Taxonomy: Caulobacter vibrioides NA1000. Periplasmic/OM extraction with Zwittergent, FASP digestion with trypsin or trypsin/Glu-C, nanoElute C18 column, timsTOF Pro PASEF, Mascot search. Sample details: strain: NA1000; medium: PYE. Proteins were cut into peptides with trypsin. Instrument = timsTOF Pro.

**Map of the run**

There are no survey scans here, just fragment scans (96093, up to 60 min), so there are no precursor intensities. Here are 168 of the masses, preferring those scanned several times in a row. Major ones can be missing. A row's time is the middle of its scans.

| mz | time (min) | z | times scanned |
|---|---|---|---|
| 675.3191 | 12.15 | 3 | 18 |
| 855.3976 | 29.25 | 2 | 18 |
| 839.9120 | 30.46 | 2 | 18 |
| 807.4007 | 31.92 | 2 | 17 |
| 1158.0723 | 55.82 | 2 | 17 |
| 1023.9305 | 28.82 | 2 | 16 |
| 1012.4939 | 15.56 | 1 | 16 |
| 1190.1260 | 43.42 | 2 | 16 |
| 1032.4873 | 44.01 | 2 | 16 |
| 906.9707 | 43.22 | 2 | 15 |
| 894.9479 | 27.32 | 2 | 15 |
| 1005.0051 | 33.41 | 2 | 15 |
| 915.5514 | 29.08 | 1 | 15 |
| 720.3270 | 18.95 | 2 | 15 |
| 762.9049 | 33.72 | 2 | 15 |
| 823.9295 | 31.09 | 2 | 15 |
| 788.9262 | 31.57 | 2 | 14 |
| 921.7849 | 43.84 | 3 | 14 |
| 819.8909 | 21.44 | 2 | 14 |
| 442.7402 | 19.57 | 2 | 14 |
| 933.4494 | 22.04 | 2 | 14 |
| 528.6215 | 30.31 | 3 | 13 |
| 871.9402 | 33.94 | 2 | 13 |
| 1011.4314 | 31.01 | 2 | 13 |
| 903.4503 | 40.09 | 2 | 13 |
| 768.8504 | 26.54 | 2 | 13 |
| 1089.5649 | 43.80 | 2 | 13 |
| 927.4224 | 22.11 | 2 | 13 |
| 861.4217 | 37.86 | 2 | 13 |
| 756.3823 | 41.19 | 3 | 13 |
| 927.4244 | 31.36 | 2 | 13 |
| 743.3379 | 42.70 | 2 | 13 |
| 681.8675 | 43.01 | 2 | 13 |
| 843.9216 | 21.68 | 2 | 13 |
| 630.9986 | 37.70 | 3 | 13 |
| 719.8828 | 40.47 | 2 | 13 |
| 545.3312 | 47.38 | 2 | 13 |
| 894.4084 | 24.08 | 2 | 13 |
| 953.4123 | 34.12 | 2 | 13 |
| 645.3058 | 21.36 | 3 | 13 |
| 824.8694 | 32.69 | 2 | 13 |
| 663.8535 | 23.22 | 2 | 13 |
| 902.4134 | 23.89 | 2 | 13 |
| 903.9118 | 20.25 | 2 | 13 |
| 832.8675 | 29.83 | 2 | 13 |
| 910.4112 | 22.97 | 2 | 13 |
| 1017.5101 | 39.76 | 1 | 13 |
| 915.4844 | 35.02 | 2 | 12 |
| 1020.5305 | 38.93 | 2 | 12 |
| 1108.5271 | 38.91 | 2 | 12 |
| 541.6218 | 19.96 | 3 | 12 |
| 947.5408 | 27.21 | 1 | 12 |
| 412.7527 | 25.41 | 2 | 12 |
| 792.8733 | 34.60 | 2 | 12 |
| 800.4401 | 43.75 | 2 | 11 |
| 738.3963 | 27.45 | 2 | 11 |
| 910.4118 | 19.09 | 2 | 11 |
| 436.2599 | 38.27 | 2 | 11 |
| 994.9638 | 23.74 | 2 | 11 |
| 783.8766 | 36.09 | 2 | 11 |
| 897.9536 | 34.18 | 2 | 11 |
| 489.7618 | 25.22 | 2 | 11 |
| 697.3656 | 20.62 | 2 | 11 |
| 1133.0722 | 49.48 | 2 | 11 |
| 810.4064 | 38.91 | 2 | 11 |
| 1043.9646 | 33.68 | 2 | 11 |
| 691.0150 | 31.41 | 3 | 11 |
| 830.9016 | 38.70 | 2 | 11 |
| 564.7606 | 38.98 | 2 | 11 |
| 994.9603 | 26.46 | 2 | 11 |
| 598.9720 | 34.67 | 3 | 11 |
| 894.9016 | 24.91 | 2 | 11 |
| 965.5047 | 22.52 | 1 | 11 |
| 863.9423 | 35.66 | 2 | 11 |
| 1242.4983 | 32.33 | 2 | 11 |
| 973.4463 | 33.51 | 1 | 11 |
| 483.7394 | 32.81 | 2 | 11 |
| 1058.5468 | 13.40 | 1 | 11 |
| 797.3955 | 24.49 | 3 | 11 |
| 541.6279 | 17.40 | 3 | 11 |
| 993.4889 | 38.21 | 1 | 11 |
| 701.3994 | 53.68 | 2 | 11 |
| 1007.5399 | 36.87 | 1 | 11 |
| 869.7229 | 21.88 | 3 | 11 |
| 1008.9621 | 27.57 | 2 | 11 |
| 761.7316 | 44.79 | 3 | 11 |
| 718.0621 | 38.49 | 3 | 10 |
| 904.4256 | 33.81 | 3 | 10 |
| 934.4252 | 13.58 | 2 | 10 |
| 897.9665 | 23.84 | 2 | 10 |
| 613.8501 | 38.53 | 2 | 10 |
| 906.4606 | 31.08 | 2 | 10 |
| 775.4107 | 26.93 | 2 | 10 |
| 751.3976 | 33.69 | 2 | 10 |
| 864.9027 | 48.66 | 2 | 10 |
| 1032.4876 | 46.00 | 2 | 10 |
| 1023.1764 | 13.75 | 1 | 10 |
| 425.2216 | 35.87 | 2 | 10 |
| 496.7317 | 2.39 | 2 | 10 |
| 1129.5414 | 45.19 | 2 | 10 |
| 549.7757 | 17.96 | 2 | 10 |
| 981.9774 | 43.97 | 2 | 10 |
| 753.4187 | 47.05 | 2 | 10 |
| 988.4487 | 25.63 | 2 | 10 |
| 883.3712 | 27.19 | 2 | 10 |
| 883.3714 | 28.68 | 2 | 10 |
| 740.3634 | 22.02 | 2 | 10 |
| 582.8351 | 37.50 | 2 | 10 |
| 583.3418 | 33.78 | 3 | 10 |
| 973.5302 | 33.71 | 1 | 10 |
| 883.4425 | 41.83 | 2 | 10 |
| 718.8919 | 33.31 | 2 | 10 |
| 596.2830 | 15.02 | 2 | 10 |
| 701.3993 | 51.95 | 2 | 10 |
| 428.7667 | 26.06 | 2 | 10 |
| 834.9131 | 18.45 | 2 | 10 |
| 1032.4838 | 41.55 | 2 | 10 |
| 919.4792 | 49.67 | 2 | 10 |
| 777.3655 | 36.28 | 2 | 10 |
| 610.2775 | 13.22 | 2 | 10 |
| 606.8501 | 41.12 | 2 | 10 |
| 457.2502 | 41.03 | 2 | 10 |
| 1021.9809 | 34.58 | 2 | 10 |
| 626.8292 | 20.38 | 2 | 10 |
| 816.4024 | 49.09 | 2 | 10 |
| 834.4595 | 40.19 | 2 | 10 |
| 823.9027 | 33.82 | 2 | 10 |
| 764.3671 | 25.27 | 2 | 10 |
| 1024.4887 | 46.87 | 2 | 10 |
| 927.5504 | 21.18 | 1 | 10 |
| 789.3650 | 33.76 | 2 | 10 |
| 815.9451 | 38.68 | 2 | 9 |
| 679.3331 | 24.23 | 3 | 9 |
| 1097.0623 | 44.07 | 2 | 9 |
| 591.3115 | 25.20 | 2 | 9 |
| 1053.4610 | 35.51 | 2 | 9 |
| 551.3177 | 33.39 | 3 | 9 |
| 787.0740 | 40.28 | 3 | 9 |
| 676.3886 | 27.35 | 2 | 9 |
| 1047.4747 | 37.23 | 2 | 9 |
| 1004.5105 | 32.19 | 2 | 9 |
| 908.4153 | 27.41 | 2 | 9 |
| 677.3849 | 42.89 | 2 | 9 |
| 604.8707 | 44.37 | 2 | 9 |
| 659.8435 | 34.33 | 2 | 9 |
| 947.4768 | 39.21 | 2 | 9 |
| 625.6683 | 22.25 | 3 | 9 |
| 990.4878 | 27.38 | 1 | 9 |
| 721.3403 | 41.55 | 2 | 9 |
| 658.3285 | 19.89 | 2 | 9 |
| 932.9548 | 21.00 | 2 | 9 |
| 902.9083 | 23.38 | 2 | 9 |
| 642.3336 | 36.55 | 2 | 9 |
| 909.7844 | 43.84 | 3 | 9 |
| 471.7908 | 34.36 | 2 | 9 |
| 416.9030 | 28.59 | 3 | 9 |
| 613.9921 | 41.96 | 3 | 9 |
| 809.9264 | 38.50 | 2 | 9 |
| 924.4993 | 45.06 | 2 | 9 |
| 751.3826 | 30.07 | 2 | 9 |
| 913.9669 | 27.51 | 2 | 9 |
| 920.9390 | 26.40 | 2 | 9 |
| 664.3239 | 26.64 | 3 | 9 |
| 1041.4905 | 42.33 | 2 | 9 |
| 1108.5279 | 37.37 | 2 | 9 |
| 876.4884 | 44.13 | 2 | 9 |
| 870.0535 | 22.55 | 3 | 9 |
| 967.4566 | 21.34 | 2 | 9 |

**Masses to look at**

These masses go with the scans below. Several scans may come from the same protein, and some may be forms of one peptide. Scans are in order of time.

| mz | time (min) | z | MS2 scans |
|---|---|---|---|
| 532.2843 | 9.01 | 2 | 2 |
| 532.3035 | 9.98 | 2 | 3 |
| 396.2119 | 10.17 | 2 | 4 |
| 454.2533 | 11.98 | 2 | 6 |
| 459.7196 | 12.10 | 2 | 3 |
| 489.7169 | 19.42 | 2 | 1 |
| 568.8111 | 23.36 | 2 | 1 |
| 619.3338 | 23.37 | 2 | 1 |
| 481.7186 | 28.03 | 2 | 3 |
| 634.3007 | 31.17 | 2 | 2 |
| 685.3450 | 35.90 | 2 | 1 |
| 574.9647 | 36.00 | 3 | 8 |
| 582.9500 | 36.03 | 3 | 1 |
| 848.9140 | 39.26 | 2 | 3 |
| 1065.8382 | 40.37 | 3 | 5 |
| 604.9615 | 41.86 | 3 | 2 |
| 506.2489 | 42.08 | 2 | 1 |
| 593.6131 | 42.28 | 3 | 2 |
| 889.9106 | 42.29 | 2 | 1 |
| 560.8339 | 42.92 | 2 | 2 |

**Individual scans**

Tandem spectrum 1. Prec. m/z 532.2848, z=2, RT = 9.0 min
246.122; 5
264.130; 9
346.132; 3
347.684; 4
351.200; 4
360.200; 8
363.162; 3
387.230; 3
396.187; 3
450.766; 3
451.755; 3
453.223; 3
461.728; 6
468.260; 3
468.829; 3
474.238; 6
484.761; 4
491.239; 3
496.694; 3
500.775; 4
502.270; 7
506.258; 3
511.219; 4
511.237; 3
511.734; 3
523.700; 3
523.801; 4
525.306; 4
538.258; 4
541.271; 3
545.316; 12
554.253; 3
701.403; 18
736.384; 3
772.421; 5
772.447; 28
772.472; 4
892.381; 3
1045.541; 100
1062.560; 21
Call: QYAGVK(cam)GGAR
Probability correct: 0.75
Could also be: -
From: 2-oxoglutarate-dependent ethylene/succinate-forming enzyme (CCNA_00200, A0A0H3C4P2), if the peptide is right
Fragment ions:
246.122; 5 [none]
264.130; 9 [a2+]
346.132; 3 [none]
347.684; 4 [none]
351.200; 4 [y7++]
360.200; 8 [y4+]
363.162; 3 [b3+]
387.230; 3 [none]
396.187; 3 [none]
450.766; 3 [none]
451.755; 3 [none]
453.223; 3 [none]
461.728; 6 [none]
468.260; 3 [y9++]
468.829; 3 [none]
474.238; 6 [none]
484.761; 4 [none]
491.239; 3 [none]
496.694; 3 [none]
500.775; 4 [none]
502.270; 7 [none]
506.258; 3 [none]
511.219; 4 [none]
511.237; 3 [none]
511.734; 3 [none]
523.700; 3 [none]
523.801; 4 [none]
525.306; 4 [none]
538.258; 4 [none]
541.271; 3 [none]
545.316; 12 [y5+]
554.253; 3 [none]
701.403; 18 [y7+]
736.384; 3 [none]
772.421; 5 [none]
772.447; 28 [y8+]
772.472; 4 [none]
892.381; 3 [none]
1045.541; 100 [none]
1062.560; 21 [none]

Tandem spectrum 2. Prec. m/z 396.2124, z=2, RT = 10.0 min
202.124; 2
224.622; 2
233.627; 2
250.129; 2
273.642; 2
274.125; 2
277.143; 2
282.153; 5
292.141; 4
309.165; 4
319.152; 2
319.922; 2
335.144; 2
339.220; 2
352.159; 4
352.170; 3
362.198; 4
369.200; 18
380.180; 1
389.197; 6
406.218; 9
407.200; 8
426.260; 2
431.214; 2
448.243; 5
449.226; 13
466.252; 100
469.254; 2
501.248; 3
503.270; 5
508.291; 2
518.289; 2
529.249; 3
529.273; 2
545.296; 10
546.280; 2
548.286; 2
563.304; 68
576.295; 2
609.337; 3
Call: DLPPGHR
Probability correct: 0.90
Could also be: -
From: 2-oxoglutarate-dependent ethylene/succinate-forming enzyme (CCNA_00200, A0A0H3C4P2)
Fragment ions:
202.124; 2 [none]
224.622; 2 [none]
233.627; 2 [y4++]
250.129; 2 [none]
273.642; 2 [y5-NH3++]
274.125; 2 [none]
277.143; 2 [none]
282.153; 5 [y5++]
292.141; 4 [int PGH]
309.165; 4 [none]
319.152; 2 [none]
319.922; 2 [none]
335.144; 2 [none]
339.220; 2 [none]
352.159; 4 [none]
352.170; 3 [y3-NH3+]
362.198; 4 [none]
369.200; 18 [y3+]
380.180; 1 [none]
389.197; 6 [none]
406.218; 9 [none]
407.200; 8 [none]
426.260; 2 [none]
431.214; 2 [none]
448.243; 5 [y4-H2O+]
449.226; 13 [y4-NH3+]
466.252; 100 [y4+]
469.254; 2 [none]
501.248; 3 [none]
503.270; 5 [none]
508.291; 2 [none]
518.289; 2 [none]
529.249; 3 [none]
529.273; 2 [none]
545.296; 10 [none]
546.280; 2 [y5-NH3+]
548.286; 2 [none]
563.304; 68 [y5+]
576.295; 2 [none]
609.337; 3 [none]

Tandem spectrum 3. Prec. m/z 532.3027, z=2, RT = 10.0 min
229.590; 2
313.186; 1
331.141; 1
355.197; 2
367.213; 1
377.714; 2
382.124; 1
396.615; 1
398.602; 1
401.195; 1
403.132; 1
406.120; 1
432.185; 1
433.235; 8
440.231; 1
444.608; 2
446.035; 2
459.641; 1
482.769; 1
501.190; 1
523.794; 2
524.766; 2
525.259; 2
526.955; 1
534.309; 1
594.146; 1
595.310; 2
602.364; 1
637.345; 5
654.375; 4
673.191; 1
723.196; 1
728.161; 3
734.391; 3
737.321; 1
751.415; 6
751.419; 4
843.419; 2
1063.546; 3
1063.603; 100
Call: VVNPPPERR
Probability correct: 0.99
Could also be: -
From: 2-oxoglutarate-dependent ethylene/succinate-forming enzyme (CCNA_00200, A0A0H3C4P2)
Fragment ions:
229.590; 2 [none]
313.186; 1 [b3+]
331.141; 1 [none]
355.197; 2 [none]
367.213; 1 [none]
377.714; 2 [none]
382.124; 1 [none]
396.615; 1 [none]
398.602; 1 [none]
401.195; 1 [none]
403.132; 1 [none]
406.120; 1 [none]
432.185; 1 [none]
433.235; 8 [y7++]
440.231; 1 [none]
444.608; 2 [none]
446.035; 2 [none]
459.641; 1 [none]
482.769; 1 [y8++]
501.190; 1 [none]
523.794; 2 [prec-NH3++]
524.766; 2 [none]
525.259; 2 [none]
526.955; 1 [none]
534.309; 1 [none]
594.146; 1 [none]
595.310; 2 [none]
602.364; 1 [none]
637.345; 5 [y5-NH3+]
654.375; 4 [none]
673.191; 1 [none]
723.196; 1 [none]
728.161; 3 [none]
734.391; 3 [y6-NH3+]
737.321; 1 [none]
751.415; 6 [none]
751.419; 4 [y6+]
843.419; 2 [none]
1063.546; 3 [none]
1063.603; 100 [prec+]

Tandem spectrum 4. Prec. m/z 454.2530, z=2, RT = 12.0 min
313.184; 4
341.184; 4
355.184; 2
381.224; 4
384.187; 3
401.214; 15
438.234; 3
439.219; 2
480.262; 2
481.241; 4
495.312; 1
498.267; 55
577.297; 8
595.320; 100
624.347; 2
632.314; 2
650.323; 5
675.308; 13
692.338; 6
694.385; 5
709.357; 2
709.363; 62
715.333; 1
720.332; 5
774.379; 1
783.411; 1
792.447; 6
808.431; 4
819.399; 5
Against scan 3, the neutral mass is about 156.10 Da lighter. Shared peaks include scan 3's b3+. Moved by the same mass, divided by the ion's charge: scan 3's y6+ to 595.32 (y5+ here), y7++ to 355.18 (y6++ here).
Call: VVNPPPER
Probability correct: 0.99
Could also be: -
From: 2-oxoglutarate-dependent ethylene/succinate-forming enzyme (CCNA_00200, A0A0H3C4P2)
Fragment ions:
313.184; 4 [b3+]
341.184; 4 [none]
355.184; 2 [y6++]
381.224; 4 [none]
384.187; 3 [y3-NH3+]
401.214; 15 [y3+]
438.234; 3 [none]
439.219; 2 [none]
480.262; 2 [none]
481.241; 4 [y4-NH3+]
495.312; 1 [none]
498.267; 55 [y4+]
577.297; 8 [none]
595.320; 100 [y5+]
624.347; 2 [none]
632.314; 2 [none]
650.323; 5 [none]
675.308; 13 [none]
692.338; 6 [y6-NH3+]
694.385; 5 [none]
709.357; 2 [none]
709.363; 62 [y6+]
715.333; 1 [none]
720.332; 5 [none]
774.379; 1 [none]
783.411; 1 [none]
792.447; 6 [none]
808.431; 4 [y7+]
819.399; 5 [none]

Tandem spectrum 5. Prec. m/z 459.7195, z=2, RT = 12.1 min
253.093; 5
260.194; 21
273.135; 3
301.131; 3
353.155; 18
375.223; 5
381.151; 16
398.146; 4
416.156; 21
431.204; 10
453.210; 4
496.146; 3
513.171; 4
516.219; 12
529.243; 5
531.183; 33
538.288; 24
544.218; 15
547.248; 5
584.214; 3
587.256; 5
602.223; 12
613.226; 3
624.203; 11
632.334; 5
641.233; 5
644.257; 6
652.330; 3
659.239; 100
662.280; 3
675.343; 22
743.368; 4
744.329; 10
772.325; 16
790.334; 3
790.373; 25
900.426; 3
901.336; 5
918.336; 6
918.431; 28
Call: GADHYDLK
Probability correct: 0.99
Could also be: -
From: 2-oxoglutarate-dependent ethylene/succinate-forming enzyme (CCNA_00200, A0A0H3C4P2)
Fragment ions:
253.093; 5 [int DH]
260.194; 21 [y2+]
273.135; 3 [int HY-CO]
301.131; 3 [int HY]
353.155; 18 [a4+]
375.223; 5 [y3+]
381.151; 16 [b4+]
398.146; 4 [none]
416.156; 21 [int DHY]
431.204; 10 [y7++]
453.210; 4 [none]
496.146; 3 [none]
513.171; 4 [none]
516.219; 12 [a5+]
529.243; 5 [int HYDL]
531.183; 33 [int DHYD]
538.288; 24 [y4+]
544.218; 15 [b5+]
547.248; 5 [none]
584.214; 3 [none]
587.256; 5 [none]
602.223; 12 [none]
613.226; 3 [none]
624.203; 11 [none]
632.334; 5 [none]
641.233; 5 [b6-H2O+]
644.257; 6 [none]
652.330; 3 [none]
659.239; 100 [b6+]
662.280; 3 [none]
675.343; 22 [y5+]
743.368; 4 [none]
744.329; 10 [a7+]
772.325; 16 [b7+]
790.334; 3 [none]
790.373; 25 [y6+]
900.426; 3 [none]
901.336; 5 [none]
918.336; 6 [none]
918.431; 28 [prec+]

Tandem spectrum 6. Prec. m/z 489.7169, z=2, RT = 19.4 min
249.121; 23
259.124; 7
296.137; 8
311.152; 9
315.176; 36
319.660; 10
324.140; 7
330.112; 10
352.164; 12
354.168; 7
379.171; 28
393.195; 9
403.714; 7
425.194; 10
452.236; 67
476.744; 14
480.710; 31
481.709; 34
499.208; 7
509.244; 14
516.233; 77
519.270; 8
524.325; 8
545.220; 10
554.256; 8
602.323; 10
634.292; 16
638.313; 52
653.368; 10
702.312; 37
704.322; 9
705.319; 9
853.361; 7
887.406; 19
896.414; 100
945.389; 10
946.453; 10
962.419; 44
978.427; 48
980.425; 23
Call: EFWHM(ox)GR
Probability correct: 0.99
Could also be: -
From: 2-oxoglutarate-dependent ethylene/succinate-forming enzyme (CCNA_00200, A0A0H3C4P2)
Fragment ions:
249.121; 23 [a2+]
259.124; 7 [none]
296.137; 8 [none]
311.152; 9 [none]
315.176; 36 [y3-CH4SO+]
319.660; 10 [none]
324.140; 7 [none]
330.112; 10 [none]
352.164; 12 [none]
354.168; 7 [none]
379.171; 28 [y3+]
393.195; 9 [y6-CH4SO++]
403.714; 7 [none]
425.194; 10 [y6++]
452.236; 67 [y4-CH4SO+]
476.744; 14 [none]
480.710; 31 [prec-H2O++]
481.709; 34 [none]
499.208; 7 [y4-NH3+]
509.244; 14 [none]
516.233; 77 [y4+]
519.270; 8 [none]
524.325; 8 [none]
545.220; 10 [none]
554.256; 8 [none]
602.323; 10 [none]
634.292; 16 [none]
638.313; 52 [y5-CH4SO+]
653.368; 10 [none]
702.312; 37 [y5+]
704.322; 9 [none]
705.319; 9 [none]
853.361; 7 [none]
887.406; 19 [none]
896.414; 100 [none]
945.389; 10 [none]
946.453; 10 [none]
962.419; 44 [none]
978.427; 48 [prec+]
980.425; 23 [none]

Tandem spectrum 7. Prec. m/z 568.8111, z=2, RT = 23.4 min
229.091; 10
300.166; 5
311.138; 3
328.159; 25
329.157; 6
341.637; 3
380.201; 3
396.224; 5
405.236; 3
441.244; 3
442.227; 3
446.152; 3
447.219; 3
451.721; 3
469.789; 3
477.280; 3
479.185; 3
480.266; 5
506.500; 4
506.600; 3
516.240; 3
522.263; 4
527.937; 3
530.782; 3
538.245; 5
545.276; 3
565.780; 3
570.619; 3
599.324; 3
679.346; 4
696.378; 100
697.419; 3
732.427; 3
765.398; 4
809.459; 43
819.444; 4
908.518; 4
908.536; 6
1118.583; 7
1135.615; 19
Call: NNVLPSTVHR
Probability correct: 0.80
Could also be: -
From: 2-oxoglutarate-dependent ethylene/succinate-forming enzyme (CCNA_00200, A0A0H3C4P2), if the peptide is right
Fragment ions:
229.091; 10 [b2+]
300.166; 5 [y5++]
311.138; 3 [b3-NH3+]
328.159; 25 [b3+]
329.157; 6 [none]
341.637; 3 [none]
380.201; 3 [none]
396.224; 5 [y7-H2O++]
405.236; 3 [y7++]
441.244; 3 [b4+]
442.227; 3 [none]
446.152; 3 [none]
447.219; 3 [none]
451.721; 3 [none]
469.789; 3 [none]
477.280; 3 [none]
479.185; 3 [none]
480.266; 5 [none]
506.500; 4 [none]
506.600; 3 [none]
516.240; 3 [none]
522.263; 4 [int PSTVH]
527.937; 3 [none]
530.782; 3 [none]
538.245; 5 [none]
545.276; 3 [none]
565.780; 3 [none]
570.619; 3 [none]
599.324; 3 [y5+]
679.346; 4 [y6-NH3+]
696.378; 100 [y6+]
697.419; 3 [none]
732.427; 3 [none]
765.398; 4 [none]
809.459; 43 [y7+]
819.444; 4 [none]
908.518; 4 [none]
908.536; 6 [y8+]
1118.583; 7 [none]
1135.615; 19 [none]

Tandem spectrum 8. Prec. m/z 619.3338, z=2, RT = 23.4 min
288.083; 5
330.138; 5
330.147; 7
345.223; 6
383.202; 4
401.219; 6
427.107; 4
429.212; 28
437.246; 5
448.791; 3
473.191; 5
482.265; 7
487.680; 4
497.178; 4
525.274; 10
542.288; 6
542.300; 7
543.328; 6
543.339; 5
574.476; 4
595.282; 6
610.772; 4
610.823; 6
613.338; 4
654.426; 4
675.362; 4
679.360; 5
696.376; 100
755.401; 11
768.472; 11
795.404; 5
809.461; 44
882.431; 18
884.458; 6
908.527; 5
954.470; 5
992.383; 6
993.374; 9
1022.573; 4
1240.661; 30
Call: TNNVLPSTVHR
Probability correct: 0.75
Could also be: -
From: 2-oxoglutarate-dependent ethylene/succinate-forming enzyme (CCNA_00200, A0A0H3C4P2), if the peptide is right
Fragment ions:
288.083; 5 [none]
330.138; 5 [b3+]
330.147; 7 [none]
345.223; 6 [none]
383.202; 4 [none]
401.219; 6 [none]
427.107; 4 [none]
429.212; 28 [b4+]
437.246; 5 [none]
448.791; 3 [none]
473.191; 5 [none]
482.265; 7 [none]
487.680; 4 [none]
497.178; 4 [none]
525.274; 10 [none]
542.288; 6 [b5+]
542.300; 7 [none]
543.328; 6 [none]
543.339; 5 [none]
574.476; 4 [none]
595.282; 6 [none]
610.772; 4 [none]
610.823; 6 [prec-NH3++]
613.338; 4 [none]
654.426; 4 [none]
675.362; 4 [none]
679.360; 5 [y6-NH3+]
696.376; 100 [y6+]
755.401; 11 [none]
768.472; 11 [none]
795.404; 5 [none]
809.461; 44 [y7+]
882.431; 18 [none]
884.458; 6 [none]
908.527; 5 [y8+]
954.470; 5 [none]
992.383; 6 [none]
993.374; 9 [none]
1022.573; 4 [y9+]
1240.661; 30 [none]

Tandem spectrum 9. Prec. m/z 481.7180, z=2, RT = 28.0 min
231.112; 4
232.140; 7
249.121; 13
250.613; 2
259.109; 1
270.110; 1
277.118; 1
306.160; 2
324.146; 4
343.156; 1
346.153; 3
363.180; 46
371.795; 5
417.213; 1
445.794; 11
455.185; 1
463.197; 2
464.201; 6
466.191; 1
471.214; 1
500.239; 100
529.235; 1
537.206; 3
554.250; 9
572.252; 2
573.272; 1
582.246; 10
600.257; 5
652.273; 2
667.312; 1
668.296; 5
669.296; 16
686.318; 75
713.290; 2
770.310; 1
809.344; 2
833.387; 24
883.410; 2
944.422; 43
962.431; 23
Relative to scan 6, this peptide measures about 16.00 Da lighter. Moved by the same mass: that scan's y3+ to 363.18, y4+ to 500.24, y5+ to 686.32.
Call: EFWHMGR
Probability correct: 0.99
Could also be: -
From: 2-oxoglutarate-dependent ethylene/succinate-forming enzyme (CCNA_00200, A0A0H3C4P2)
Fragment ions:
231.112; 4 [none]
232.140; 7 [y2+]
249.121; 13 [a2+]
250.613; 2 [none]
259.109; 1 [b2-H2O+]
270.110; 1 [none]
277.118; 1 [b2+]
306.160; 2 [none]
324.146; 4 [int WH]
343.156; 1 [none]
346.153; 3 [y3-NH3+]
363.180; 46 [y3+]
371.795; 5 [none]
417.213; 1 [none]
445.794; 11 [none]
455.185; 1 [int WHM]
463.197; 2 [b3+]
464.201; 6 [none]
466.191; 1 [none]
471.214; 1 [int FWH]
500.239; 100 [y4+]
529.235; 1 [none]
537.206; 3 [none]
554.250; 9 [none]
572.252; 2 [none]
573.272; 1 [none]
582.246; 10 [b4-H2O+]
600.257; 5 [b4+]
652.273; 2 [none]
667.312; 1 [none]
668.296; 5 [none]
669.296; 16 [y5-NH3+]
686.318; 75 [y5+]
713.290; 2 [b5-H2O+]
770.310; 1 [b6-H2O+]
809.344; 2 [none]
833.387; 24 [y6+]
883.410; 2 [none]
944.422; 43 [none]
962.431; 23 [prec+]

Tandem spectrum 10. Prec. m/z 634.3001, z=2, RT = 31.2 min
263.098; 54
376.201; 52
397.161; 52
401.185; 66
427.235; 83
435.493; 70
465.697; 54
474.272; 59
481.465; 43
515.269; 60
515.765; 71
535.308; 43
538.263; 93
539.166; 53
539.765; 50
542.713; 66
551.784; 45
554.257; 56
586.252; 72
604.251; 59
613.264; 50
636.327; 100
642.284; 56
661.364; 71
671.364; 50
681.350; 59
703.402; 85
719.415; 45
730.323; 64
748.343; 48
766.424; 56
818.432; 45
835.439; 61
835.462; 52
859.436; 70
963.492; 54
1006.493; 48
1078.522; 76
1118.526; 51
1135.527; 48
Call: DFFKPTVQDGN
Probability correct: 0.98
Could also be: -
From: 2-oxoglutarate-dependent ethylene/succinate-forming enzyme (CCNA_00200, A0A0H3C4P2)
Fragment ions:
263.098; 54 [b2+]
376.201; 52 [none]
397.161; 52 [none]
401.185; 66 [none]
427.235; 83 [none]
435.493; 70 [none]
465.697; 54 [none]
474.272; 59 [int FKPT]
481.465; 43 [none]
515.269; 60 [none]
515.765; 71 [none]
535.308; 43 [none]
538.263; 93 [b4+]
539.166; 53 [none]
539.765; 50 [b9++]
542.713; 66 [none]
551.784; 45 [none]
554.257; 56 [none]
586.252; 72 [none]
604.251; 59 [none]
613.264; 50 [none]
636.327; 100 [none]
642.284; 56 [none]
661.364; 71 [none]
671.364; 50 [none]
681.350; 59 [none]
703.402; 85 [none]
719.415; 45 [none]
730.323; 64 [y7+]
748.343; 48 [none]
766.424; 56 [none]
818.432; 45 [none]
835.439; 61 [b7+]
835.462; 52 [none]
859.436; 70 [none]
963.492; 54 [b8+]
1006.493; 48 [none]
1078.522; 76 [b9+]
1118.526; 51 [b10-NH3+]
1135.527; 48 [b10+]

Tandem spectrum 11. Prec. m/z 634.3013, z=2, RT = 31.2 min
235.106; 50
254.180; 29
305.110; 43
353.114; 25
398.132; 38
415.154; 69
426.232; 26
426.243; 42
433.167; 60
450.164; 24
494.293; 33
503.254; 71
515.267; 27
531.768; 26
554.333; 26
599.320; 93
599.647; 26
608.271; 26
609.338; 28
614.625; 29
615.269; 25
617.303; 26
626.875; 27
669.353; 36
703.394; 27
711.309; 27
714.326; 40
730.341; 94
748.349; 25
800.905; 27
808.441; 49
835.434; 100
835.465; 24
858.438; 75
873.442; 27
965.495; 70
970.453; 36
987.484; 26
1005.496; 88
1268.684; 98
Call: DFFKPTVQDGN
Probability correct: 0.99
Could also be: -
From: 2-oxoglutarate-dependent ethylene/succinate-forming enzyme (CCNA_00200, A0A0H3C4P2)
Fragment ions:
235.106; 50 [a2+]
254.180; 29 [none]
305.110; 43 [y3+]
353.114; 25 [none]
398.132; 38 [none]
415.154; 69 [y4-H2O+]
426.232; 26 [int PTVQ]
426.243; 42 [none]
433.167; 60 [y4+]
450.164; 24 [none]
494.293; 33 [none]
503.254; 71 [y9++]
515.267; 27 [none]
531.768; 26 [none]
554.333; 26 [none]
599.320; 93 [none]
599.647; 26 [none]
608.271; 26 [none]
609.338; 28 [none]
614.625; 29 [none]
615.269; 25 [y6-H2O+]
617.303; 26 [b5-H2O+]
626.875; 27 [none]
669.353; 36 [none]
703.394; 27 [none]
711.309; 27 [none]
714.326; 40 [none]
730.341; 94 [y7+]
748.349; 25 [none]
800.905; 27 [none]
808.441; 49 [none]
835.434; 100 [b7+]
835.465; 24 [none]
858.438; 75 [y8+]
873.442; 27 [none]
965.495; 70 [none]
970.453; 36 [none]
987.484; 26 [y9-H2O+]
1005.496; 88 [y9+]
1268.684; 98 [none]

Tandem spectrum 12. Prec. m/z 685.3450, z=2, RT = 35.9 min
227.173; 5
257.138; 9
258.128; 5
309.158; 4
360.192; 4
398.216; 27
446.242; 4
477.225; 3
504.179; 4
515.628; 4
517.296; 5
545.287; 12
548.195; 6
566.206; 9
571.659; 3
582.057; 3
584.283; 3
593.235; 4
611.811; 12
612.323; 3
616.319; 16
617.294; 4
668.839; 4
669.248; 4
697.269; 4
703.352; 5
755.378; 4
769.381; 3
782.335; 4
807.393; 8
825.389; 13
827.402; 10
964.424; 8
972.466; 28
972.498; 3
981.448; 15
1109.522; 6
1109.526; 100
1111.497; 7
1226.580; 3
Call: FLHFASDYEIK
Probability correct: 0.99
Could also be: -
From: 2-oxoglutarate-dependent ethylene/succinate-forming enzyme (CCNA_00200, A0A0H3C4P2)
Fragment ions:
227.173; 5 [none]
257.138; 9 [none]
258.128; 5 [none]
309.158; 4 [none]
360.192; 4 [none]
398.216; 27 [b3+]
446.242; 4 [none]
477.225; 3 [none]
504.179; 4 [none]
515.628; 4 [none]
517.296; 5 [none]
545.287; 12 [b4+]
548.195; 6 [none]
566.206; 9 [none]
571.659; 3 [none]
582.057; 3 [none]
584.283; 3 [none]
593.235; 4 [none]
611.811; 12 [y10++]
612.323; 3 [none]
616.319; 16 [b5+]
617.294; 4 [none]
668.839; 4 [none]
669.248; 4 [none]
697.269; 4 [none]
703.352; 5 [b6+]
755.378; 4 [none]
769.381; 3 [none]
782.335; 4 [none]
807.393; 8 [y7-H2O+]
825.389; 13 [y7+]
827.402; 10 [none]
964.424; 8 [none]
972.466; 28 [y8+]
972.498; 3 [none]
981.448; 15 [b8+]
1109.522; 6 [none]
1109.526; 100 [y9+]
1111.497; 7 [none]
1226.580; 3 [none]

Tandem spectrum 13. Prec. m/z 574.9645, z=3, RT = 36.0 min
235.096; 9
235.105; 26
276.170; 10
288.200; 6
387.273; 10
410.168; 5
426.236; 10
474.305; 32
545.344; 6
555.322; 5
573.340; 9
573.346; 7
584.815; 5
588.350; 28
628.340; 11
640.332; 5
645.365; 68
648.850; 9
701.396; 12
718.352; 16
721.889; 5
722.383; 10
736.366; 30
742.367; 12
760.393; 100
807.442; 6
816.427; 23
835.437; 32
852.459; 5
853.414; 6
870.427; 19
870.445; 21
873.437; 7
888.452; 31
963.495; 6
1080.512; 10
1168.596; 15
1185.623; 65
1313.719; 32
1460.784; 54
Against scan 11, the neutral mass is about 455.28 Da heavier. The peaks in common include scan 11's b7+. Shifted by that mass: scan 11's y3+ to 760.39 (y7+ here), y4+ to 888.45 (y8+ here), y7+ to 1185.62 (y11+ here), y8+ to 1313.72 (y12+ here), y9+ to 1460.78 (y13+ here).
Call: DFFKPTVQDGNSVLR
Probability correct: 0.99
Could also be: -
From: 2-oxoglutarate-dependent ethylene/succinate-forming enzyme (CCNA_00200, A0A0H3C4P2)
Fragment ions:
235.096; 9 [none]
235.105; 26 [a2+]
276.170; 10 [int FK]
288.200; 6 [y2+]
387.273; 10 [y3+]
410.168; 5 [b3+]
426.236; 10 [int PTVQ]
474.305; 32 [y4+]
545.344; 6 [none]
555.322; 5 [none]
573.340; 9 [none]
573.346; 7 [none]
584.815; 5 [none]
588.350; 28 [y5+]
628.340; 11 [y6-NH3+]
640.332; 5 [none]
645.365; 68 [y6+]
648.850; 9 [y12-NH3++]
701.396; 12 [none]
718.352; 16 [b13++]
721.889; 5 [y13-H2O++]
722.383; 10 [y13-NH3++]
736.366; 30 [b6+]
742.367; 12 [none]
760.393; 100 [y7+]
807.442; 6 [a7+]
816.427; 23 [none]
835.437; 32 [b7+]
852.459; 5 [none]
853.414; 6 [none]
870.427; 19 [none]
870.445; 21 [y8-H2O+]
873.437; 7 [none]
888.452; 31 [y8+]
963.495; 6 [b8+]
1080.512; 10 [none]
1168.596; 15 [y11-NH3+]
1185.623; 65 [y11+]
1313.719; 32 [y12+]
1460.784; 54 [y13+]

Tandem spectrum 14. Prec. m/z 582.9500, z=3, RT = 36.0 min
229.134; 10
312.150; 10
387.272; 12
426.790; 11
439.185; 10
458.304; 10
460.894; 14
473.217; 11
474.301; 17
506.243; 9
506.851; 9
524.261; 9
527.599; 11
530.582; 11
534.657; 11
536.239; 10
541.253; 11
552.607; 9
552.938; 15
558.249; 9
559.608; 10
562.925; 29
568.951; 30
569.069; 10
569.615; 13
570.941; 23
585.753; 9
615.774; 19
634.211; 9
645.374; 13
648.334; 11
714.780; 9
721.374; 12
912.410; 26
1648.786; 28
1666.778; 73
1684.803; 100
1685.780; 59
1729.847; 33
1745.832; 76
Call: DFFKPTVQDGNSVLR with an aluminium ion in place of three protons (+23.958 Da); the site is not settled
Probability correct: 0.40
Could also be: -
From: 2-oxoglutarate-dependent ethylene/succinate-forming enzyme (CCNA_00200, A0A0H3C4P2), if the peptide is right
Fragment ions:
229.134; 10 [none]
312.150; 10 [none]
387.272; 12 [y3+]
426.790; 11 [none]
439.185; 10 [none]
458.304; 10 [none]
460.894; 14 [none]
473.217; 11 [none]
474.301; 17 [y4+]
506.243; 9 [y9++]
506.851; 9 [none]
524.261; 9 [none]
527.599; 11 [none]
530.582; 11 [none]
534.657; 11 [none]
536.239; 10 [none]
541.253; 11 [none]
552.607; 9 [none]
552.938; 15 [none]
558.249; 9 [none]
559.608; 10 [none]
562.925; 29 [none]
568.951; 30 [none]
569.069; 10 [none]
569.615; 13 [none]
570.941; 23 [none]
585.753; 9 [none]
615.774; 19 [none]
634.211; 9 [none]
645.374; 13 [y6+]
648.334; 11 [none]
714.780; 9 [none]
721.374; 12 [none]
912.410; 26 [y8+]
1648.786; 28 [none]
1666.778; 73 [none]
1684.803; 100 [none]
1685.780; 59 [none]
1729.847; 33 [none]
1745.832; 76 [none]

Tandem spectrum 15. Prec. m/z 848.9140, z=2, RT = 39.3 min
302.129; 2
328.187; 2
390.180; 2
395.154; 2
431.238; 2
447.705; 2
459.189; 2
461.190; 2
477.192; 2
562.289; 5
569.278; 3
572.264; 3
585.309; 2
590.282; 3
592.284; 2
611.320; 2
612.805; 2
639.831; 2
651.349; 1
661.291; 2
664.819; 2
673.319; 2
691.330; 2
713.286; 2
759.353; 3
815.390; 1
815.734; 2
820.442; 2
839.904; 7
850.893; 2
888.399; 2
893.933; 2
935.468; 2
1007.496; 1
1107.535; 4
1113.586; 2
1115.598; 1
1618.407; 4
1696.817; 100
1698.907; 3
Call: YPESITADEFLQQR
Probability correct: 0.90
Could also be: -
From: 2-oxoglutarate-dependent ethylene/succinate-forming enzyme (CCNA_00200, A0A0H3C4P2)
Fragment ions:
302.129; 2 [none]
328.187; 2 [none]
390.180; 2 [none]
395.154; 2 [none]
431.238; 2 [y3+]
447.705; 2 [none]
459.189; 2 [b4-H2O+]
461.190; 2 [none]
477.192; 2 [b4+]
562.289; 5 [a5+]
569.278; 3 [none]
572.264; 3 [b5-H2O+]
585.309; 2 [none]
590.282; 3 [b5+]
592.284; 2 [none]
611.320; 2 [none]
612.805; 2 [none]
639.831; 2 [none]
651.349; 1 [none]
661.291; 2 [none]
664.819; 2 [none]
673.319; 2 [b6-H2O+]
691.330; 2 [b6+]
713.286; 2 [none]
759.353; 3 [none]
815.390; 1 [none]
815.734; 2 [none]
820.442; 2 [y6+]
839.904; 7 [prec-H2O++]
850.893; 2 [none]
888.399; 2 [none]
893.933; 2 [none]
935.468; 2 [y7+]
1007.496; 1 [none]
1107.535; 4 [y9+]
1113.586; 2 [none]
1115.598; 1 [none]
1618.407; 4 [none]
1696.817; 100 [prec+]
1698.907; 3 [none]

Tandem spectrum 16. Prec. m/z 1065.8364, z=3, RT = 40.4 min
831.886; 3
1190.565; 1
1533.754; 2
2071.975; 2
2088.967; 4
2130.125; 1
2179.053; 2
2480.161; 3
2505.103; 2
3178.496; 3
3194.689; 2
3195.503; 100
Call: TLQNC(cam)VTAENPDRYPESITADEFLQQR
Probability correct: 0.60
Could also be: -
From: 2-oxoglutarate-dependent ethylene/succinate-forming enzyme (CCNA_00200, A0A0H3C4P2), if the peptide is right
Fragment ions:
831.886; 3 [b14++]
1190.565; 1 [none]
1533.754; 2 [y13+]
2071.975; 2 [b18-NH3+]
2088.967; 4 [b18+]
2130.125; 1 [none]
2179.053; 2 [y18+]
2480.161; 3 [y21+]
2505.103; 2 [b22+]
3178.496; 3 [none]
3194.689; 2 [none]
3195.503; 100 [prec+]

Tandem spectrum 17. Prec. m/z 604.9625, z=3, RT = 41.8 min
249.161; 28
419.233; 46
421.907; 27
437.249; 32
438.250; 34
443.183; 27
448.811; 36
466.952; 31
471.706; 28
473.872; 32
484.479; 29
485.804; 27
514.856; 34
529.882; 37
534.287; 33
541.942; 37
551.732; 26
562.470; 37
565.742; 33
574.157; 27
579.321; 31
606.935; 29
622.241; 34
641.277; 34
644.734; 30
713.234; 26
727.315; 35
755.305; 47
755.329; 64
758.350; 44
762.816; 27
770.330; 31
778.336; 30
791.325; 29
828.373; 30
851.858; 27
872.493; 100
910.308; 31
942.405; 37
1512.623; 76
Call: AHM(ox)ADNVWPAEIPAFK
Probability correct: 0.60
Could also be: -
From: 2-oxoglutarate-dependent ethylene/succinate-forming enzyme (CCNA_00200, A0A0H3C4P2), if the peptide is right
Fragment ions:
249.161; 28 [none]
419.233; 46 [none]
421.907; 27 [none]
437.249; 32 [none]
438.250; 34 [none]
443.183; 27 [none]
448.811; 36 [none]
466.952; 31 [none]
471.706; 28 [none]
473.872; 32 [none]
484.479; 29 [none]
485.804; 27 [none]
514.856; 34 [none]
529.882; 37 [none]
534.287; 33 [none]
541.942; 37 [none]
551.732; 26 [none]
562.470; 37 [none]
565.742; 33 [none]
574.157; 27 [none]
579.321; 31 [y10++]
606.935; 29 [none]
622.241; 34 [none]
641.277; 34 [none]
644.734; 30 [none]
713.234; 26 [none]
727.315; 35 [a7+]
755.305; 47 [b7+]
755.329; 64 [none]
758.350; 44 [none]
762.816; 27 [none]
770.330; 31 [none]
778.336; 30 [none]
791.325; 29 [none]
828.373; 30 [none]
851.858; 27 [none]
872.493; 100 [y8+]
910.308; 31 [none]
942.405; 37 [none]
1512.623; 76 [none]

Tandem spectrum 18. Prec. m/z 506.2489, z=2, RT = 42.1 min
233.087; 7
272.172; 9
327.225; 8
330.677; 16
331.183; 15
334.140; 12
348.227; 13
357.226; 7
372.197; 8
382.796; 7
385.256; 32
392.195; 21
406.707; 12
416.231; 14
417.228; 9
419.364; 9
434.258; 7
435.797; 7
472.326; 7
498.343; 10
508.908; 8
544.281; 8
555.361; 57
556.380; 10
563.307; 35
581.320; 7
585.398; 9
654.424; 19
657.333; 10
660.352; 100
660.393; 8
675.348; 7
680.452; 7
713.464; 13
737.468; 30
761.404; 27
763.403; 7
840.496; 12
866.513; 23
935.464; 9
Call: YSTPFFLH
Probability correct: 0.98
Could also be: -
From: 2-oxoglutarate-dependent ethylene/succinate-forming enzyme (CCNA_00200, A0A0H3C4P2)
Fragment ions:
233.087; 7 [none]
272.172; 9 [none]
327.225; 8 [none]
330.677; 16 [y5++]
331.183; 15 [none]
334.140; 12 [b3-H2O+]
348.227; 13 [none]
357.226; 7 [none]
372.197; 8 [y6-H2O++]
382.796; 7 [none]
385.256; 32 [none]
392.195; 21 [none]
406.707; 12 [none]
416.231; 14 [y3+]
417.228; 9 [none]
419.364; 9 [none]
434.258; 7 [none]
435.797; 7 [none]
472.326; 7 [none]
498.343; 10 [none]
508.908; 8 [none]
544.281; 8 [none]
555.361; 57 [none]
556.380; 10 [none]
563.307; 35 [y4+]
581.320; 7 [none]
585.398; 9 [none]
654.424; 19 [none]
657.333; 10 [none]
660.352; 100 [y5+]
660.393; 8 [none]
675.348; 7 [none]
680.452; 7 [none]
713.464; 13 [none]
737.468; 30 [none]
761.404; 27 [y6+]
763.403; 7 [none]
840.496; 12 [none]
866.513; 23 [none]
935.464; 9 [none]

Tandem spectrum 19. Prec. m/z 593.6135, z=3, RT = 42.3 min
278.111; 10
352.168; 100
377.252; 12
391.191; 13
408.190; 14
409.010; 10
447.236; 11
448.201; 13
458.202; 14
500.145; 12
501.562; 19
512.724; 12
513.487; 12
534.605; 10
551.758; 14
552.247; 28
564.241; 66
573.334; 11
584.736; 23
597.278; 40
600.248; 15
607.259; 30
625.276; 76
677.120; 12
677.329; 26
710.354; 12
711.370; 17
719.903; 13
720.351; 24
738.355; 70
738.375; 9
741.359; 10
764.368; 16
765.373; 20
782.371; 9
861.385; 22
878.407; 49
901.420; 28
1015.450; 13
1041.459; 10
Call: HDVSWLYNSLDGMGGK
Probability correct: 0.90
Could also be: -
From: 2-oxoglutarate-dependent ethylene/succinate-forming enzyme (CCNA_00200, A0A0H3C4P2)
Fragment ions:
278.111; 10 [none]
352.168; 100 [b3+]
377.252; 12 [none]
391.191; 13 [none]
408.190; 14 [none]
409.010; 10 [none]
447.236; 11 [none]
448.201; 13 [none]
458.202; 14 [none]
500.145; 12 [none]
501.562; 19 [none]
512.724; 12 [y10-NH3++]
513.487; 12 [none]
534.605; 10 [none]
551.758; 14 [b9++]
552.247; 28 [none]
564.241; 66 [y6+]
573.334; 11 [none]
584.736; 23 [none]
597.278; 40 [a5+]
600.248; 15 [none]
607.259; 30 [b5-H2O+]
625.276; 76 [b5+]
677.120; 12 [none]
677.329; 26 [y7+]
710.354; 12 [none]
711.370; 17 [none]
719.903; 13 [none]
720.351; 24 [b6-H2O+]
738.355; 70 [b6+]
738.375; 9 [none]
741.359; 10 [none]
764.368; 16 [y8+]
765.373; 20 [none]
782.371; 9 [none]
861.385; 22 [y9-NH3+]
878.407; 49 [y9+]
901.420; 28 [b7+]
1015.450; 13 [b8+]
1041.459; 10 [y10+]

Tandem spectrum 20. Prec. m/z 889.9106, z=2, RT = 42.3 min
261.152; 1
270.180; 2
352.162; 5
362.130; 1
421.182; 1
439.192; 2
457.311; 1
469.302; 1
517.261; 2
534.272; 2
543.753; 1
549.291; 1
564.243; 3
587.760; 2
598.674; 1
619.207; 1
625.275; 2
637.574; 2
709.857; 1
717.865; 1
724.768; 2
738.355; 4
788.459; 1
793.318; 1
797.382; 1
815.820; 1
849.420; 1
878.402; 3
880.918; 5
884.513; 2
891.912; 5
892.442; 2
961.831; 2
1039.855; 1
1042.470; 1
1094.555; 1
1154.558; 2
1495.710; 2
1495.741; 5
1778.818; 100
The same neutral mass as scan 19, in a different charge state and at about the same time. The peaks in common include scan 19's b3+, b5+, b6+, y6+ and y9+.
Call: HDVSWLYNSLDGMGGK
Probability correct: 0.90
Could also be: -
From: 2-oxoglutarate-dependent ethylene/succinate-forming enzyme (CCNA_00200, A0A0H3C4P2)
Fragment ions:
261.152; 1 [y3+]
270.180; 2 [none]
352.162; 5 [b3+]
362.130; 1 [none]
421.182; 1 [b4-H2O+]
439.192; 2 [b4+]
457.311; 1 [none]
469.302; 1 [none]
517.261; 2 [none]
534.272; 2 [none]
543.753; 1 [none]
549.291; 1 [none]
564.243; 3 [y6+]
587.760; 2 [none]
598.674; 1 [none]
619.207; 1 [none]
625.275; 2 [b5+]
637.574; 2 [none]
709.857; 1 [none]
717.865; 1 [none]
724.768; 2 [none]
738.355; 4 [b6+]
788.459; 1 [none]
793.318; 1 [none]
797.382; 1 [none]
815.820; 1 [none]
849.420; 1 [none]
878.402; 3 [y9+]
880.918; 5 [prec-H2O++]
884.513; 2 [none]
891.912; 5 [none]
892.442; 2 [none]
961.831; 2 [none]
1039.855; 1 [none]
1042.470; 1 [none]
1094.555; 1 [none]
1154.558; 2 [y11+]
1495.710; 2 [none]
1495.741; 5 [none]
1778.818; 100 [prec+]

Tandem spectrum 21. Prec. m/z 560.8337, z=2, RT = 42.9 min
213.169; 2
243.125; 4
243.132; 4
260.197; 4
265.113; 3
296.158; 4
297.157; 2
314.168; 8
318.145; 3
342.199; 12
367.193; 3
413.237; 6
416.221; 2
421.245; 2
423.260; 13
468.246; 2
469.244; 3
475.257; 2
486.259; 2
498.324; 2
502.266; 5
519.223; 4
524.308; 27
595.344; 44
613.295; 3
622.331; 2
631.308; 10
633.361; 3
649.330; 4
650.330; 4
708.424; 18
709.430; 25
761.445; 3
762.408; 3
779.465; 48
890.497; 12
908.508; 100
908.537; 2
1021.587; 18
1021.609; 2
Call: VLEAIATYLK
Probability correct: 0.99
Could also be: -
From: 2-oxoglutarate-dependent ethylene/succinate-forming enzyme (CCNA_00200, A0A0H3C4P2)
Fragment ions:
213.169; 2 [none]
243.125; 4 [none]
243.132; 4 [int LE]
260.197; 4 [y2+]
265.113; 3 [none]
296.158; 4 [int LEA-H2O]
297.157; 2 [none]
314.168; 8 [int LEA]
318.145; 3 [none]
342.199; 12 [b3+]
367.193; 3 [none]
413.237; 6 [b4+]
416.221; 2 [none]
421.245; 2 [none]
423.260; 13 [y3+]
468.246; 2 [none]
469.244; 3 [none]
475.257; 2 [none]
486.259; 2 [none]
498.324; 2 [none]
502.266; 5 [none]
519.223; 4 [none]
524.308; 27 [y4+]
595.344; 44 [y5+]
613.295; 3 [none]
622.331; 2 [none]
631.308; 10 [none]
633.361; 3 [none]
649.330; 4 [none]
650.330; 4 [none]
708.424; 18 [y6+]
709.430; 25 [none]
761.445; 3 [y7-H2O+]
762.408; 3 [none]
779.465; 48 [y7+]
890.497; 12 [y8-H2O+]
908.508; 100 [y8+]
908.537; 2 [none]
1021.587; 18 [y9+]
1021.609; 2 [none]

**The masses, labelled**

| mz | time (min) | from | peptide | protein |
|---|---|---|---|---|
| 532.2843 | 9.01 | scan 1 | QYAGVK(cam)GGAR (uncertain) | 2-oxoglutarate-dependent ethylene/succinate-forming enzyme (A0A0H3C4P2), if the peptide is right |
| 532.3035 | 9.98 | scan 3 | VVNPPPERR | 2-oxoglutarate-dependent ethylene/succinate-forming enzyme (A0A0H3C4P2) |
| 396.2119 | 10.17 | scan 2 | DLPPGHR | 2-oxoglutarate-dependent ethylene/succinate-forming enzyme (A0A0H3C4P2) |
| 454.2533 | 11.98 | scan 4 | VVNPPPER | 2-oxoglutarate-dependent ethylene/succinate-forming enzyme (A0A0H3C4P2) |
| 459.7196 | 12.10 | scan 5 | GADHYDLK | 2-oxoglutarate-dependent ethylene/succinate-forming enzyme (A0A0H3C4P2) |
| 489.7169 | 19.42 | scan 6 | EFWHM(ox)GR | 2-oxoglutarate-dependent ethylene/succinate-forming enzyme (A0A0H3C4P2) |
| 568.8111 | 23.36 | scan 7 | NNVLPSTVHR (uncertain) | 2-oxoglutarate-dependent ethylene/succinate-forming enzyme (A0A0H3C4P2), if the peptide is right |
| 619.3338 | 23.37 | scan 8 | TNNVLPSTVHR (uncertain) | 2-oxoglutarate-dependent ethylene/succinate-forming enzyme (A0A0H3C4P2), if the peptide is right |
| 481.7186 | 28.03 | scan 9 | EFWHMGR | 2-oxoglutarate-dependent ethylene/succinate-forming enzyme (A0A0H3C4P2) |
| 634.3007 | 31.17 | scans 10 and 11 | DFFKPTVQDGN | 2-oxoglutarate-dependent ethylene/succinate-forming enzyme (A0A0H3C4P2) |
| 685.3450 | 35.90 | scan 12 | FLHFASDYEIK | 2-oxoglutarate-dependent ethylene/succinate-forming enzyme (A0A0H3C4P2) |
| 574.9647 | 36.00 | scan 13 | DFFKPTVQDGNSVLR | 2-oxoglutarate-dependent ethylene/succinate-forming enzyme (A0A0H3C4P2) |
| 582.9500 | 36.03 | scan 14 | DFFKPTVQDGNSVLR with an aluminium ion in place of three protons (+23.958 Da) (unlocalised) (only a guess) | 2-oxoglutarate-dependent ethylene/succinate-forming enzyme (A0A0H3C4P2), if the peptide is right |
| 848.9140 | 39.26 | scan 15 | YPESITADEFLQQR | 2-oxoglutarate-dependent ethylene/succinate-forming enzyme (A0A0H3C4P2) |
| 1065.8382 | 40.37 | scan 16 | TLQNC(cam)VTAENPDRYPESITADEFLQQR (uncertain) | 2-oxoglutarate-dependent ethylene/succinate-forming enzyme (A0A0H3C4P2), if the peptide is right |
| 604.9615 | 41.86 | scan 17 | AHM(ox)ADNVWPAEIPAFK (uncertain) | 2-oxoglutarate-dependent ethylene/succinate-forming enzyme (A0A0H3C4P2), if the peptide is right |
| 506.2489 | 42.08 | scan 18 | YSTPFFLH | 2-oxoglutarate-dependent ethylene/succinate-forming enzyme (A0A0H3C4P2) |
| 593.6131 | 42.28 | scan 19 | HDVSWLYNSLDGMGGK | 2-oxoglutarate-dependent ethylene/succinate-forming enzyme (A0A0H3C4P2) |
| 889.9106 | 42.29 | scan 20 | HDVSWLYNSLDGMGGK | 2-oxoglutarate-dependent ethylene/succinate-forming enzyme (A0A0H3C4P2) |
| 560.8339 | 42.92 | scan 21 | VLEAIATYLK | 2-oxoglutarate-dependent ethylene/succinate-forming enzyme (A0A0H3C4P2) |

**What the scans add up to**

- Scans 2, 3, 4, 5, 6, 9, 10, 11, 12, 13, 15, 18, 19, 20 and 21: 12 peptides of 2-oxoglutarate-dependent ethylene/succinate-forming enzyme (CCNA_00200, A0A0H3C4P2). These scans cover residues 88-109, 128-153, 157-171, 249-257, 262-277 and 291-304 of its 311 residues. Scans 1, 7, 8, 14, 16 and 17 may belong here too.